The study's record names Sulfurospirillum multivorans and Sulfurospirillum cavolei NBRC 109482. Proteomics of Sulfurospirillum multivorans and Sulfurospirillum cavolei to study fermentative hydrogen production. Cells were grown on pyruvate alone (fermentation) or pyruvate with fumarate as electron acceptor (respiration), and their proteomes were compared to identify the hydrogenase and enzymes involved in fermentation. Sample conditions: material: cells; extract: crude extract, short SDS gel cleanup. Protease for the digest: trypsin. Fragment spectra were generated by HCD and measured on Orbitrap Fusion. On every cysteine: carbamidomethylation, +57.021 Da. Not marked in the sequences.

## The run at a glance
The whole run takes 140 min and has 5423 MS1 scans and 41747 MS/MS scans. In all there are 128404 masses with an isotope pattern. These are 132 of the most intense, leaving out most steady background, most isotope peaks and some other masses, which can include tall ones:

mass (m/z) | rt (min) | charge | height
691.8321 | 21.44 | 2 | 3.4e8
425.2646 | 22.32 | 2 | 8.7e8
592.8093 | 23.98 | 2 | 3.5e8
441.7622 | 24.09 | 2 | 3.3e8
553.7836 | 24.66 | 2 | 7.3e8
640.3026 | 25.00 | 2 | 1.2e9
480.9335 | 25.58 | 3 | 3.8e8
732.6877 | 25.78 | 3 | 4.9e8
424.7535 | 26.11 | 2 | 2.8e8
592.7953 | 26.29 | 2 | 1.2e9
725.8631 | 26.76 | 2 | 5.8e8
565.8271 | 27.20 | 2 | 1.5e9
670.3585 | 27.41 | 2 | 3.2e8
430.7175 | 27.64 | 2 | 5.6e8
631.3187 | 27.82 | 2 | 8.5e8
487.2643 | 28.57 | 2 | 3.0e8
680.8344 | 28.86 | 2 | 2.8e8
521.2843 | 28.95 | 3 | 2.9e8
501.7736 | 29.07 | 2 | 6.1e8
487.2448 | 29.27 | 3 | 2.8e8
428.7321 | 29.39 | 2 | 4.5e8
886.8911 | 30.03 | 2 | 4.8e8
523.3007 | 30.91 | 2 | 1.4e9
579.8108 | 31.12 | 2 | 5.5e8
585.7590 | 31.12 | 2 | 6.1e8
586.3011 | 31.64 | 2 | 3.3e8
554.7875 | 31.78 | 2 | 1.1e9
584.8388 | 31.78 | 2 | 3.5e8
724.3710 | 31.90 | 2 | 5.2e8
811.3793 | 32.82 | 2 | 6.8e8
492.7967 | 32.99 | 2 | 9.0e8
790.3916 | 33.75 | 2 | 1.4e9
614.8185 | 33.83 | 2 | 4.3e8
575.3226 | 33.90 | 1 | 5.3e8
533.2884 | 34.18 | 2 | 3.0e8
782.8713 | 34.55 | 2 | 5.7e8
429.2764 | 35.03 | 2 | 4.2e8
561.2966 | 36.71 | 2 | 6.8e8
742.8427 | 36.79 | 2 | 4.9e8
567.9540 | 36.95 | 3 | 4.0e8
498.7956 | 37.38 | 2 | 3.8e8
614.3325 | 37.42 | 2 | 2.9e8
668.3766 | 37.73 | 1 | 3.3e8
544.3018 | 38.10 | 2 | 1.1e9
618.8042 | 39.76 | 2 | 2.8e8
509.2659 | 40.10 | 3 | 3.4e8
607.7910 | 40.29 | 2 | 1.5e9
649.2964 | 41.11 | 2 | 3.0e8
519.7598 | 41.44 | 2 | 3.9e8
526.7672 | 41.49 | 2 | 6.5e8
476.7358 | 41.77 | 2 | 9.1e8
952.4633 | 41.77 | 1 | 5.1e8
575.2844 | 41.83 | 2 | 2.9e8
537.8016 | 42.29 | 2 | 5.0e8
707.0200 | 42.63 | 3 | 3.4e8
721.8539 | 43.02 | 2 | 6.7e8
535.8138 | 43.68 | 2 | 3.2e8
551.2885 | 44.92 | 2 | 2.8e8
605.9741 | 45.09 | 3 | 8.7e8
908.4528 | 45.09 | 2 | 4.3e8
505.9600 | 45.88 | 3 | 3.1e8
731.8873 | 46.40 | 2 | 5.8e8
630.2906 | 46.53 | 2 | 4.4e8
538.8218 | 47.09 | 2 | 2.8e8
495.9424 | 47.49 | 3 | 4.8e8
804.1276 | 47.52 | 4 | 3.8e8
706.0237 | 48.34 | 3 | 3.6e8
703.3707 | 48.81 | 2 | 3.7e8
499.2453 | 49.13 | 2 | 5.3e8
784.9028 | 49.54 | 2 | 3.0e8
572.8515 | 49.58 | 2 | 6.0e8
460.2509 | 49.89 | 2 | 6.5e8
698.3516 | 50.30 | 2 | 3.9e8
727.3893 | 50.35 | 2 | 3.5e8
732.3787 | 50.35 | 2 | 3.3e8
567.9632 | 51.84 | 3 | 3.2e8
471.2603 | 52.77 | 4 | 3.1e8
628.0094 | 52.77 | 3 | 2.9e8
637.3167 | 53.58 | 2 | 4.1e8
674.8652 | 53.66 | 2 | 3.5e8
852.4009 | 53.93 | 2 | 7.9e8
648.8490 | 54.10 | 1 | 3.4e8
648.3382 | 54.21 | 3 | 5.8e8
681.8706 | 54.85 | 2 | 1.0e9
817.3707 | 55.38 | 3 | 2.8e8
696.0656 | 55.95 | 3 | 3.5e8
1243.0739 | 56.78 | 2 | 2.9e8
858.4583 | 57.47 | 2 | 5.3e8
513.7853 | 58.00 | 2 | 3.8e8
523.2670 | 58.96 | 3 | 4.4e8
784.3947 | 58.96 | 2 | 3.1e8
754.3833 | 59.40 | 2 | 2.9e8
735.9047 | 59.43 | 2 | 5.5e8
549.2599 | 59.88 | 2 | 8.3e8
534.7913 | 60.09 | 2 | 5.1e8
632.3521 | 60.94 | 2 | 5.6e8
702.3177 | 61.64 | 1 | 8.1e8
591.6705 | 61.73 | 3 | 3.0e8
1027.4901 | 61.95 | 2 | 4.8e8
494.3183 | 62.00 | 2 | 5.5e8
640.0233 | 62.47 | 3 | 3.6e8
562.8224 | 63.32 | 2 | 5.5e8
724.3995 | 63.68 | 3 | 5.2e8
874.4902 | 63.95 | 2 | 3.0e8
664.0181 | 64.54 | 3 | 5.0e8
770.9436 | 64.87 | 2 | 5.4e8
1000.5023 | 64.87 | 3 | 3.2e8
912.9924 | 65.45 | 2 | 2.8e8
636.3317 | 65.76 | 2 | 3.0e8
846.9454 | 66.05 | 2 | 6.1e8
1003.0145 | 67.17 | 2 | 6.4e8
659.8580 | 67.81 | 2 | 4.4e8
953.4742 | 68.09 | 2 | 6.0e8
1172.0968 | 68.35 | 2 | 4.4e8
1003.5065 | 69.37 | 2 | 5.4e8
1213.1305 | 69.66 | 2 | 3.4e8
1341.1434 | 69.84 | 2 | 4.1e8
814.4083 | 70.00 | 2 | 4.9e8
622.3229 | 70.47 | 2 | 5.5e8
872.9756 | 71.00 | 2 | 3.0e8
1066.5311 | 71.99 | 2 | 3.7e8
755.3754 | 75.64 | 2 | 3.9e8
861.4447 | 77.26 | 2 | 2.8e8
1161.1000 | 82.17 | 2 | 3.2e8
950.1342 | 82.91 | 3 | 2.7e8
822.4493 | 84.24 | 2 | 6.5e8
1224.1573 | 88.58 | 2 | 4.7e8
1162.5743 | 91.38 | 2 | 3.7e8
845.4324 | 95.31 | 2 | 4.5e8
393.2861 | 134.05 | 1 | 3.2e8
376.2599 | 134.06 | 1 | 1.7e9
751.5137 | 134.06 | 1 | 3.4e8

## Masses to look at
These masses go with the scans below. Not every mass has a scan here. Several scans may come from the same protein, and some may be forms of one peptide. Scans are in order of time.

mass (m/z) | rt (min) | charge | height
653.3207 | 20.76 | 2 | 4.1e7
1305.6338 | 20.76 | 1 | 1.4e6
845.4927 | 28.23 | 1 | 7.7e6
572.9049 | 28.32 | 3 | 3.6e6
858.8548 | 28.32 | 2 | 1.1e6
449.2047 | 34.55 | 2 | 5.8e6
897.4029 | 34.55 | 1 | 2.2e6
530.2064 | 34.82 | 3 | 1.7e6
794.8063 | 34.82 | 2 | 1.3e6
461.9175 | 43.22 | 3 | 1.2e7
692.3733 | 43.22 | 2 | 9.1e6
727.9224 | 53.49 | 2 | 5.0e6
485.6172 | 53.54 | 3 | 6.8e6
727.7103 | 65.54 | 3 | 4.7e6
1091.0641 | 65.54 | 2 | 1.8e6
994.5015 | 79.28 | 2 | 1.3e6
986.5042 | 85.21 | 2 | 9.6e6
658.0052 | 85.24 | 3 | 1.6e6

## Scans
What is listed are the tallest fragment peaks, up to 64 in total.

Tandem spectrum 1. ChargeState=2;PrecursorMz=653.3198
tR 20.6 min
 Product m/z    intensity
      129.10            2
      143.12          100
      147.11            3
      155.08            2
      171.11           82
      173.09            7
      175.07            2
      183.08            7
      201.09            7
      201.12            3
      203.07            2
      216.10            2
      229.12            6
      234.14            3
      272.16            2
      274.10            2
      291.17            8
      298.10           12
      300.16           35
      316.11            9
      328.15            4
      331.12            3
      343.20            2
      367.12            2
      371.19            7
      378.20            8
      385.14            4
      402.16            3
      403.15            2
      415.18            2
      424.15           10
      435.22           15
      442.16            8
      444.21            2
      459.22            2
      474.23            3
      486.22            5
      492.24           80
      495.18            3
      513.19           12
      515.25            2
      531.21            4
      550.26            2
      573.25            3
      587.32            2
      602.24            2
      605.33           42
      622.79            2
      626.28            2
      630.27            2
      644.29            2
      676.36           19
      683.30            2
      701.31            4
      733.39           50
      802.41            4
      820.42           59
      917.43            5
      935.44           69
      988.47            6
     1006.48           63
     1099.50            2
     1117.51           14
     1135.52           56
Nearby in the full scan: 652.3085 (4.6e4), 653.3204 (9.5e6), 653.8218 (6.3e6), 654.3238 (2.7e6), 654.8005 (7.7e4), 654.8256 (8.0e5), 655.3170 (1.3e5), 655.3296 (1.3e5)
Candidates:
1) AVEADSGAIGGSGSK - 99%
Source protein: Proline--tRNA ligase (proS, A0AA86ALQ0)
What each peak is: 147.11: y1+, 234.14: y2+, 291.17: y3+, 378.20: y4+, 435.22: y5+, 492.24: y6+, 605.33: y7+, 676.36: y8+, 733.39: y9+, 820.42: y10+, 935.44: y11+, 1006.48: y12+, 1135.52: y13+, 171.11: b2+, 300.16: b3+, 371.19: b4+, 486.22: b5+, 573.25: b6+, 630.27: b7+, 701.31: b8+, 129.10: y1-H2O+, 474.23: y6-H2O+, 587.32: y7-H2O+, 802.41: y10-H2O+, 917.43: y11-H2O+, 459.22: y11-H2O++, 988.47: y12-H2O+, 1117.51: y13-H2O+, 683.30: b8-H2O+, 143.12: a2+, 272.16: a3+, 343.20: a4+, 173.09: internal EA-CO, 175.07: internal DS-CO, 183.08: internal EA-H2O, 201.09: internal EA, 201.12: internal VE-CO, 203.07: internal DS, 216.10: internal SGA, 229.12: internal VE, 274.10: internal ADS, 298.10: internal EAD-H2O, 316.11: internal EAD, 331.12: internal ADSG, 403.15: internal EADS, 415.18: internal VEAD

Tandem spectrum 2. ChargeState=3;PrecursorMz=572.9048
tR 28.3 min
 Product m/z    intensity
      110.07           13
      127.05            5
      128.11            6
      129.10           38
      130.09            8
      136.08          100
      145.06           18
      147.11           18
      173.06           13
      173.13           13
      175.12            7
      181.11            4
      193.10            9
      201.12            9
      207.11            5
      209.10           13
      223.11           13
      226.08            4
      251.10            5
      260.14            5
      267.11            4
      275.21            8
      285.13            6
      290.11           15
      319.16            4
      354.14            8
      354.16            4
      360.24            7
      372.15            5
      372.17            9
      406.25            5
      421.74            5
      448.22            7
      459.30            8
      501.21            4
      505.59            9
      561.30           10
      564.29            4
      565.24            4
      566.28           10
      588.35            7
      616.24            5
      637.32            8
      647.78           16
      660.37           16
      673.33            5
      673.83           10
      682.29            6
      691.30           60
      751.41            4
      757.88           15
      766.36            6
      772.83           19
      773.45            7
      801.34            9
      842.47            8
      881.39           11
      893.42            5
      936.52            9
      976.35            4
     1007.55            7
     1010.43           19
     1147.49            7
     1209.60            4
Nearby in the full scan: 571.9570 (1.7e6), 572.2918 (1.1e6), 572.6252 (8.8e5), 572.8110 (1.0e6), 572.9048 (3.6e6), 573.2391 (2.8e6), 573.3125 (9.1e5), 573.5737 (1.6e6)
Candidates:
1) DGYSFHEDEACMKK - 99%
Source protein: Proline--tRNA ligase (proS, A0AA86ALQ0)
What each peak is: 147.11: y1+, 275.21: y2+, 406.25: y3+, 566.28: y4+, 637.32: y5+, 319.16: y5++, 766.36: y6+, 881.39: y7+, 1010.43: y8+, 1147.49: y9+, 647.78: y10++, 691.30: y11++, 772.83: y12++, 801.34: y13++, 173.06: b2+, 354.14: b6++, 129.10: y1-H2O+, 130.09: y1-NH3+, 565.24: y9-H2O++, 682.29: y11-H2O++, 145.06: a2+, 223.11: internal YS-CO, 251.10: internal YS, 260.14: internal MK, 267.11: internal HE, 285.13: internal FH, 354.16: internal SFH-H2O, 372.17: internal SFH, 501.21: internal SFHE, 110.07: imm. H, 136.08: imm. Y

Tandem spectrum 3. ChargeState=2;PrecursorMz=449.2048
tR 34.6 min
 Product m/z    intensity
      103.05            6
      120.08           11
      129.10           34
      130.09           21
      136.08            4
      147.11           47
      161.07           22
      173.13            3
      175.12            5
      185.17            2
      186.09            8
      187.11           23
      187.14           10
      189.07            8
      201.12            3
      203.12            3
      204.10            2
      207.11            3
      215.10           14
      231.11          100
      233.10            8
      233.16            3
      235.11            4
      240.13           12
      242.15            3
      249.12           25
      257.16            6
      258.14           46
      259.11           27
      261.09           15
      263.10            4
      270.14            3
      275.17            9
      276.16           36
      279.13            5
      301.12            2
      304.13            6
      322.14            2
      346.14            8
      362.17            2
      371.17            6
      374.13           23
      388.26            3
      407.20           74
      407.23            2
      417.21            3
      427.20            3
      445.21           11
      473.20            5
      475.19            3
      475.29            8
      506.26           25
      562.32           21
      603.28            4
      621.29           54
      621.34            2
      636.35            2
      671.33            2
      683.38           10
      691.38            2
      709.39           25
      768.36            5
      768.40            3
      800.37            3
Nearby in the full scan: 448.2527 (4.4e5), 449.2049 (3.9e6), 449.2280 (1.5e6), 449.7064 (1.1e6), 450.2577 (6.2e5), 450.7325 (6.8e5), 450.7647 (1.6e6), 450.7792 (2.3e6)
Candidates:
1) EFDVMEK - 99%
Source protein: Proline--tRNA ligase (proS, A0AA86ALQ0)
What each peak is: 147.11: y1+, 276.16: y2+, 407.20: y3+, 506.26: y4+, 621.29: y5+, 768.36: y6+, 129.10: y1-H2O+, 130.09: y1-NH3+, 258.14: y2-H2O+, 603.28: y5-H2O+, 259.11: b2-H2O+, 374.13: b3-H2O+, 473.20: b4-H2O+, 249.12: a2+, 187.11: internal DV-CO, 215.10: internal DV, 233.10: internal ME-CO, 235.11: internal FD-CO, 261.09: internal ME, 263.10: internal FD, 346.14: internal DVM, 362.17: internal FDV, 475.19: internal DVME, 120.08: imm. F

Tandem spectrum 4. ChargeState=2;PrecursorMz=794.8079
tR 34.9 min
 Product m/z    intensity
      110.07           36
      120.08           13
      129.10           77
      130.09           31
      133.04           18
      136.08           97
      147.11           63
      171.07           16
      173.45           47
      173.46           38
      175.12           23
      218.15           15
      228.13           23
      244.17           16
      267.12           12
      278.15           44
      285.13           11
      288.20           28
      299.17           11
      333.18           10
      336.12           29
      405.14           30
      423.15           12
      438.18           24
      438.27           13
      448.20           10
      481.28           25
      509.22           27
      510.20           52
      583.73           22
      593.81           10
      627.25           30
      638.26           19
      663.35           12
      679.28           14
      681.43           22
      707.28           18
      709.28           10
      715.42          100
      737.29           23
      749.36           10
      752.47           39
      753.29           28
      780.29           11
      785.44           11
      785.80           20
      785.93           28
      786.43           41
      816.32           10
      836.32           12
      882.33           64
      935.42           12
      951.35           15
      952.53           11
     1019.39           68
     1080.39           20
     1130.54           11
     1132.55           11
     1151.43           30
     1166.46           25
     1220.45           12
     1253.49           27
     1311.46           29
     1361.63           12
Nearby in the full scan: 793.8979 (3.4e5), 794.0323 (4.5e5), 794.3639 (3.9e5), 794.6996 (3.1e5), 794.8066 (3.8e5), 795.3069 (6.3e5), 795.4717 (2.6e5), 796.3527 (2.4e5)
Against scan 2, the neutral mass is about 128.09 Da lighter. Shared peaks include that scan's y1+. Moved by the same mass: scan 2's y3+ to 278.15 (y2+ here), y4+ to 438.18 (y3+ here), y5+ to 509.22 (y4+ here), y6+ to 638.26 (y5+ here), y7+ to 753.29 (y6+ here).
Candidates:
1) DGYSFHEDEACMK - 99%
Source protein: Proline--tRNA ligase (proS, A0AA86ALQ0)
What each peak is: 147.11: y1+, 278.15: y2+, 438.18: y3+, 509.22: y4+, 638.26: y5+, 753.29: y6+, 882.33: y7+, 1019.39: y8+, 510.20: y8++, 1166.46: y9+, 583.73: y9++, 1253.49: y10+, 627.25: y10++, 737.29: y12++, 336.12: b3+, 423.15: b4+, 707.28: b6+, 836.32: b7+, 951.35: b8+, 1080.39: b9+, 1151.43: b10+, 1311.46: b11+, 129.10: y1-H2O+, 130.09: y1-NH3+, 405.14: b4-H2O+, 679.28: a6+, 785.80: prec-H2O++, 285.13: internal FH, 110.07: imm. H, 120.08: imm. F, 133.04: imm. C(cam), 136.08: imm. Y

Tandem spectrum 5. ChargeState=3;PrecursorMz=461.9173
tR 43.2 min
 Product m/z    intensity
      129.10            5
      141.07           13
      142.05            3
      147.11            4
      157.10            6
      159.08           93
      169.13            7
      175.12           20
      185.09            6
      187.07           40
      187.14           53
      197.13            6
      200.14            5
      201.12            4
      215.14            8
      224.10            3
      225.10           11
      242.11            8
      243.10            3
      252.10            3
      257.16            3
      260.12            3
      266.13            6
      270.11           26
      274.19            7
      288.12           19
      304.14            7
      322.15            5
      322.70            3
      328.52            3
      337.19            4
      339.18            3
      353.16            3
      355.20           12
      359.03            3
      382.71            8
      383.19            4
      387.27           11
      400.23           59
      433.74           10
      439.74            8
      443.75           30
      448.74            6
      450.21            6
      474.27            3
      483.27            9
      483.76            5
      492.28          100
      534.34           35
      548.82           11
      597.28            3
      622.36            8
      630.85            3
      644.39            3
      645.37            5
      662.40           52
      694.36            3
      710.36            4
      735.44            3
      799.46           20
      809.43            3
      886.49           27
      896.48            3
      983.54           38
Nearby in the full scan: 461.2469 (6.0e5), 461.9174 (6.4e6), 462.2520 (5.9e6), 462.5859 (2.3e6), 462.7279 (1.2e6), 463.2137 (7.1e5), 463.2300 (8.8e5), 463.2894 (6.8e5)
Candidates:
1) DATLPSHQFLVR - 99%
Source protein: Proline--tRNA ligase (proS, A0AA86ALQ0)
What each peak is: 175.12: y1+, 274.19: y2+, 387.27: y3+, 534.34: y4+, 662.40: y5+, 799.46: y6+, 400.23: y6++, 886.49: y7+, 443.75: y7++, 983.54: y8+, 492.28: y8++, 548.82: y9++, 187.07: b2+, 288.12: b3+, 257.16: y2-NH3+, 645.37: y5-NH3+, 483.27: y8-H2O++, 483.76: y8-NH3++, 270.11: b3-H2O+, 383.19: b4-H2O+, 159.08: a2+, 260.12: a3+, 157.10: internal PS-CO, 185.09: internal PS, 187.14: internal TL-CO, 197.13: internal TL-H2O, 215.14: internal TL, 225.10: internal SH, 266.13: internal HQ, 304.14: internal PSH-H2O, 322.15: internal PSH, 353.16: internal SHQ, 450.21: internal PSHQ, 597.28: internal PSHQF, 710.36: internal PSHQFL

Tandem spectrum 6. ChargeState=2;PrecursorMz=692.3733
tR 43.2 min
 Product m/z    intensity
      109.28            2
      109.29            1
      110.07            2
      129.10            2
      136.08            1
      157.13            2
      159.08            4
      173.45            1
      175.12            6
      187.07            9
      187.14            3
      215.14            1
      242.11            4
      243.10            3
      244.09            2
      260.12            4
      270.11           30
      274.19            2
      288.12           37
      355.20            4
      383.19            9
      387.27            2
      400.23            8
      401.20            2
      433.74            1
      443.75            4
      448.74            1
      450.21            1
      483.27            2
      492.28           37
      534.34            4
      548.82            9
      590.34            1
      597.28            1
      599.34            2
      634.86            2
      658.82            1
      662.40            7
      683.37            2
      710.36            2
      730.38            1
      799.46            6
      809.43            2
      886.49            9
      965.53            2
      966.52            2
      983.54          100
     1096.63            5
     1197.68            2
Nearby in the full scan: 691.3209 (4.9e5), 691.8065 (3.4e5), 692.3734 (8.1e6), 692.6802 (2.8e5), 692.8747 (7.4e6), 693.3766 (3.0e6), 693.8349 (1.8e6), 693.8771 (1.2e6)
Same neutral mass as scan 5, at another charge and at about the same time. Recurring here: that scan's y5+, y6+, y6++, y7+, y7++, y8+, y8++ and y9++.
Candidates:
1) DATLPSHQFLVR - 99%
Source protein: Proline--tRNA ligase (proS, A0AA86ALQ0)
What each peak is: 175.12: y1+, 274.19: y2+, 387.27: y3+, 534.34: y4+, 662.40: y5+, 799.46: y6+, 400.23: y6++, 886.49: y7+, 443.75: y7++, 983.54: y8+, 492.28: y8++, 1096.63: y9+, 548.82: y9++, 1197.68: y10+, 599.34: y10++, 634.86: y11++, 187.07: b2+, 288.12: b3+, 401.20: b4+, 965.53: y8-H2O+, 966.52: y8-NH3+, 483.27: y8-H2O++, 590.34: y10-H2O++, 270.11: b3-H2O+, 383.19: b4-H2O+, 159.08: a2+, 260.12: a3+, 683.37: prec-H2O++, 187.14: internal TL-CO, 215.14: internal TL, 450.21: internal PSHQ, 597.28: internal PSHQF, 710.36: internal PSHQFL, 110.07: imm. H

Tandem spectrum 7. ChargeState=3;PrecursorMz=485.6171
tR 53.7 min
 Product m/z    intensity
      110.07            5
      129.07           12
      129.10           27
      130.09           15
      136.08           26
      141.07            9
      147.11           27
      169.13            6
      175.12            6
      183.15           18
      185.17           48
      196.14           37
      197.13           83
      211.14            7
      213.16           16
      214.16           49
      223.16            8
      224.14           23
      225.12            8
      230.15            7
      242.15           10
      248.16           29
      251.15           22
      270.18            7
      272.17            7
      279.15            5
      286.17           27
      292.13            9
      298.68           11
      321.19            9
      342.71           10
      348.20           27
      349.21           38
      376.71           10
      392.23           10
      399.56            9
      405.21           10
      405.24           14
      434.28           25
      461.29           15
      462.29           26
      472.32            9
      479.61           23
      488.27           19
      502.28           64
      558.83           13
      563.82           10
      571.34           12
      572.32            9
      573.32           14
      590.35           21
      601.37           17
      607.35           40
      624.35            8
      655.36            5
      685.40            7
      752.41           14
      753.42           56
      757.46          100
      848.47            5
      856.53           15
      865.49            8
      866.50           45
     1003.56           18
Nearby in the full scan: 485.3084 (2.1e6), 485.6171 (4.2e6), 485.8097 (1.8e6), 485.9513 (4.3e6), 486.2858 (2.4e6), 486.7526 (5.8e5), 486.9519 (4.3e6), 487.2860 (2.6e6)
Candidates:
1) QLPLHLYQITTK - 99%
Source protein: Proline--tRNA ligase (proS, A0AA86ALQ0)
What each peak is: 147.11: y1+, 248.16: y2+, 349.21: y3+, 462.29: y4+, 590.35: y5+, 753.42: y6+, 866.50: y7+, 1003.56: y8+, 502.28: y8++, 558.83: y9++, 607.35: y10++, 405.24: y10+++, 242.15: b2+, 865.49: b7+, 129.10: y1-H2O+, 130.09: y1-NH3+, 230.15: y2-H2O+, 573.32: y5-NH3+, 224.14: b2-H2O+, 225.12: b2-NH3+, 321.19: b3-H2O+, 434.28: b4-H2O+, 571.34: b5-H2O+, 572.32: b5-NH3+, 286.17: b5-H2O++, 685.40: b6-NH3+, 342.71: b6-H2O++, 848.47: b7-NH3+, 488.27: b8-H2O++, 214.16: a2+, 479.61: prec-H2O+++, 183.15: internal LP-CO, 211.14: internal LP, 223.16: internal LH-CO, 251.15: internal LH, 292.13: internal YQ, 348.20: internal PLH, 405.21: internal LYQ, 461.29: internal LPLH, 624.35: internal PLHLY, 752.41: internal PLHLYQ, 110.07: imm. H, 136.08: imm. Y

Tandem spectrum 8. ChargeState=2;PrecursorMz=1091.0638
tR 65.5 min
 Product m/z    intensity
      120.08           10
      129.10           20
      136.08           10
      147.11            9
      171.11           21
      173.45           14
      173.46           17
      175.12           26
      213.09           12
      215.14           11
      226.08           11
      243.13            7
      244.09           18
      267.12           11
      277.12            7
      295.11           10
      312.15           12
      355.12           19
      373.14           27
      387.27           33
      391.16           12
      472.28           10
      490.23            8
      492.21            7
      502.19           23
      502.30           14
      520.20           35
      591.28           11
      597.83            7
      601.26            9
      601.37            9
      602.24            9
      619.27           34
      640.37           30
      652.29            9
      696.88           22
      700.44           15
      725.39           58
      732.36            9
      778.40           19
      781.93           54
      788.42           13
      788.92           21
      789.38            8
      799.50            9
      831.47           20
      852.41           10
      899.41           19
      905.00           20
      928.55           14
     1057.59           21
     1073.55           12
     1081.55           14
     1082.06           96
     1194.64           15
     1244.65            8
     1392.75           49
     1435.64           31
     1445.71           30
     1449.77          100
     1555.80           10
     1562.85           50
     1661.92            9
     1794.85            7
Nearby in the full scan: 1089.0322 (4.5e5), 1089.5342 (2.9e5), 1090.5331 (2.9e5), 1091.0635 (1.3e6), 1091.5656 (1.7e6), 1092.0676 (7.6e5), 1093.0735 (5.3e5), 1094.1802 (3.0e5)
Candidates:
1) ENEFVLGPTHEEVVVDIVR - 99%
Source protein: Proline--tRNA ligase (proS, A0AA86ALQ0)
What each peak is: 175.12: y1+, 387.27: y3+, 502.30: y4+, 601.37: y5+, 700.44: y6+, 799.50: y7+, 928.55: y8+, 1057.59: y9+, 1194.64: y10+, 597.83: y10++, 1392.75: y12+, 696.88: y12++, 1449.77: y13+, 725.39: y13++, 1562.85: y14+, 781.93: y14++, 1661.92: y15+, 831.47: y15++, 905.00: y16++, 244.09: b2+, 373.14: b3+, 520.20: b4+, 619.27: b5+, 732.36: b6+, 789.38: b7+, 1794.85: b16+, 226.08: b2-H2O+, 355.12: b3-H2O+, 502.19: b4-H2O+, 601.26: b5-H2O+, 602.24: b5-NH3+, 492.21: a4+, 591.28: a5+, 1082.06: prec-H2O++, 171.11: internal LG, 277.12: internal EF, 391.16: internal NEF, 490.23: internal NEFV, 120.08: imm. F

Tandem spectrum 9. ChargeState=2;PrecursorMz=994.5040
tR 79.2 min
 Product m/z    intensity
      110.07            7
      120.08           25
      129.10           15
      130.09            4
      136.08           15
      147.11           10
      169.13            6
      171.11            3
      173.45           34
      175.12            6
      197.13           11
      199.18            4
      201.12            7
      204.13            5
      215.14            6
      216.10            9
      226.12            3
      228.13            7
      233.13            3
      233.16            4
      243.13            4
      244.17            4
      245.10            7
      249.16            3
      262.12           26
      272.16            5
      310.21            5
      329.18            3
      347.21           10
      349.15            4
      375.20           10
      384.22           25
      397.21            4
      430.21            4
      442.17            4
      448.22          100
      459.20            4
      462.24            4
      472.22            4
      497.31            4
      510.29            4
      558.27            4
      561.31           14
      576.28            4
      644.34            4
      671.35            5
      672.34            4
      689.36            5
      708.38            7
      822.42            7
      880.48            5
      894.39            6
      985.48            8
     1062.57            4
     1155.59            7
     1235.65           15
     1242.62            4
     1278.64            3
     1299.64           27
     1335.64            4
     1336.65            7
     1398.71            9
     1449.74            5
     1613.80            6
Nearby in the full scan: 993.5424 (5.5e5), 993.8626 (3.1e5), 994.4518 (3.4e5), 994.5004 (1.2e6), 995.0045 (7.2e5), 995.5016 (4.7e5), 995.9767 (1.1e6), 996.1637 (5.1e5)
Candidates:
1) GGFISQVGSGLYNFLPM[Oxidation]GK - 99%
Source protein: Proline--tRNA ligase (proS, A0AA86ALQ0)
What each peak is: 147.11: y1+, 204.13: y2+, 448.22: y4+, 561.31: y5+, 708.38: y6+, 822.42: y7+, 985.48: y8+, 1155.59: y10+, 1242.62: y11+, 1299.64: y12+, 1398.71: y13+, 1613.80: y15+, 262.12: b3+, 375.20: b4+, 462.24: b5+, 689.36: b7+, 129.10: y1-H2O+, 130.09: y1-NH3+, 384.22: y4-CH4SO+, 430.21: y4-H2O+, 497.31: y5-CH4SO+, 1235.65: y12-CH4SO+, 671.35: b7-H2O+, 672.34: b7-NH3+, 347.21: a4+, 171.11: internal GL, 201.12: internal IS, 216.10: internal SQ, 228.13: internal QV, 245.10: internal PM[Oxidation], 329.18: internal ISQ, 120.08: imm. F, 136.08: imm. Y

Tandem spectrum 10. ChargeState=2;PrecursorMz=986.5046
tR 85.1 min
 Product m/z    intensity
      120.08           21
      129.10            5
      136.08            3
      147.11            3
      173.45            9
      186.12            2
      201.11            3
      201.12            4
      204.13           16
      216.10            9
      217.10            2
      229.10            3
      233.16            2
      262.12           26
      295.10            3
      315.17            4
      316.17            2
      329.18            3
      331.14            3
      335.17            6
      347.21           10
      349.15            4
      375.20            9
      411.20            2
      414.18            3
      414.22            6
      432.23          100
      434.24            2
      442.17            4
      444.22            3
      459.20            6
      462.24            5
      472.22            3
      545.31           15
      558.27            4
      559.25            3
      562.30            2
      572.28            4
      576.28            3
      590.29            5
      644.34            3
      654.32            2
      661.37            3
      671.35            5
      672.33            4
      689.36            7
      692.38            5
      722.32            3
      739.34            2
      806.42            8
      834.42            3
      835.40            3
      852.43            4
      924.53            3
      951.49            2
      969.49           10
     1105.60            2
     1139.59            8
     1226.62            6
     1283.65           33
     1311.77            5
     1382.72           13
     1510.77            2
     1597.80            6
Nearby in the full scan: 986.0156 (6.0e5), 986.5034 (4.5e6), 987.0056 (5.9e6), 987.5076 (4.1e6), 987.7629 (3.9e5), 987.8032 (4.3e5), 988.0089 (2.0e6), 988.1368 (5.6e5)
Relative to scan 9, this peptide measures about 16.00 Da lighter. The peaks in common include that scan's b3+, b4+, b5+, b7+, y1+ and y2+. Shifted by that mass: scan 9's y4+ to 432.23, y5+ to 545.31, y6+ to 692.38, y7+ to 806.42, y8+ to 969.49.
Candidates:
1) GGFISQVGSGLYNFLPMGK - 99%
Source protein: Proline--tRNA ligase (proS, A0AA86ALQ0)
What each peak is: 147.11: y1+, 204.13: y2+, 335.17: y3+, 432.23: y4+, 545.31: y5+, 692.38: y6+, 806.42: y7+, 969.49: y8+, 1139.59: y10+, 1226.62: y11+, 1283.65: y12+, 1382.72: y13+, 1510.77: y14+, 1597.80: y15+, 262.12: b3+, 375.20: b4+, 462.24: b5+, 590.29: b6+, 689.36: b7+, 129.10: y1-H2O+, 186.12: y2-H2O+, 414.22: y4-H2O+, 444.22: b5-H2O+, 572.28: b6-H2O+, 671.35: b7-H2O+, 672.33: b7-NH3+, 347.21: a4+, 434.24: a5+, 562.30: a6+, 661.37: a7+, 201.11: internal PM-CO, 201.12: internal IS, 216.10: internal SQ, 229.10: internal PM, 315.17: internal SQV, 329.18: internal ISQ, 120.08: imm. F, 136.08: imm. Y

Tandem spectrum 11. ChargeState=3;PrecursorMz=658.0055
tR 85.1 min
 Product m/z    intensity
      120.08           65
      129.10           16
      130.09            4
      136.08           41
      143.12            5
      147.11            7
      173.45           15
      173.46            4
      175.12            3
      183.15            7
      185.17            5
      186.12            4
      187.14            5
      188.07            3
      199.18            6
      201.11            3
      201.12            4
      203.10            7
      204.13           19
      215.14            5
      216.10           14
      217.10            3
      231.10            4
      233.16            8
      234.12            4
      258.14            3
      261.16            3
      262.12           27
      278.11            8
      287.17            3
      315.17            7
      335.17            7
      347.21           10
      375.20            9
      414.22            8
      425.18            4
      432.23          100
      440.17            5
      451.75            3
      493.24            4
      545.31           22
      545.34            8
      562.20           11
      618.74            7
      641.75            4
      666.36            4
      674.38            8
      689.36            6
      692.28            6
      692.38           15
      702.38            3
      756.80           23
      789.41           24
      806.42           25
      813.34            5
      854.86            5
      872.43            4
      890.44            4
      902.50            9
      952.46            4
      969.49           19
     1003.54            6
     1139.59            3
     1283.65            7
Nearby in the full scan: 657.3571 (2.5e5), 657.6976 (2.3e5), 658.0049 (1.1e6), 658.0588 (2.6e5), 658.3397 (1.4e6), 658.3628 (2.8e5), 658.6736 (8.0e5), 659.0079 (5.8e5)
The same neutral mass as scan 10, at another charge and at about the same time. Shared peaks include scan 10's y3+, y4+, y5+, y6+, y7+, y8+, y10+ and y12+.
Candidates:
1) GGFISQVGSGLYNFLPMGK - 99%
Source protein: Proline--tRNA ligase (proS, A0AA86ALQ0)
What each peak is: 147.11: y1+, 204.13: y2+, 335.17: y3+, 432.23: y4+, 545.31: y5+, 692.38: y6+, 806.42: y7+, 969.49: y8+, 1139.59: y10+, 1283.65: y12+, 262.12: b3+, 375.20: b4+, 689.36: b7+, 890.44: b10+, 129.10: y1-H2O+, 130.09: y1-NH3+, 186.12: y2-H2O+, 414.22: y4-H2O+, 952.46: y8-NH3+, 872.43: b10-H2O+, 234.12: a3+, 347.21: a4+, 201.12: internal IS, 216.10: internal SQ, 233.16: internal FI-CO, 258.14: internal SGL, 261.16: internal FI, 278.11: internal YN, 315.17: internal SQV, 425.18: internal YNF, 120.08: imm. F, 136.08: imm. Y

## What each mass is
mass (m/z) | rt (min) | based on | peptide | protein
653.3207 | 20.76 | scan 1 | AVEADSGAIGGSGSK | proS
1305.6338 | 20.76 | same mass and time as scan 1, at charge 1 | AVEADSGAIGGSGSK | proS
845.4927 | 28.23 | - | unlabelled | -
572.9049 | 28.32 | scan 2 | DGYSFHEDEACMKK | proS
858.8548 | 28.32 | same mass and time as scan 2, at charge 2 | DGYSFHEDEACMKK | proS
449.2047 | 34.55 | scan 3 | EFDVMEK | proS
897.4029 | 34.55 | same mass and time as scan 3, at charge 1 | EFDVMEK | proS
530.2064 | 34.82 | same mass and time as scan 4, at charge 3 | DGYSFHEDEACMK | proS
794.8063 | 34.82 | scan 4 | DGYSFHEDEACMK | proS
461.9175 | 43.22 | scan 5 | DATLPSHQFLVR | proS
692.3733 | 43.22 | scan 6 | DATLPSHQFLVR | proS
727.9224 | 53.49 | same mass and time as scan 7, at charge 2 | QLPLHLYQITTK | proS
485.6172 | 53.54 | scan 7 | QLPLHLYQITTK | proS
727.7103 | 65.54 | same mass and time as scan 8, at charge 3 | ENEFVLGPTHEEVVVDIVR | proS
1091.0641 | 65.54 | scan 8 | ENEFVLGPTHEEVVVDIVR | proS
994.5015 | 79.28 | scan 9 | GGFISQVGSGLYNFLPM[Oxidation]GK | proS
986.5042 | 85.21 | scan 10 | GGFISQVGSGLYNFLPMGK | proS
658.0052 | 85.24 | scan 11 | GGFISQVGSGLYNFLPMGK | proS

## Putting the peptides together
- Scans 1, 2, 3, 4, 5, 6, 7, 8, 9, 10 and 11: 8 peptides of Proline--tRNA ligase (proS, A0AA86ALQ0). These scans cover residues 17-47, 101-119, 127-138, 159-179 and 194-208 of its 567 residues.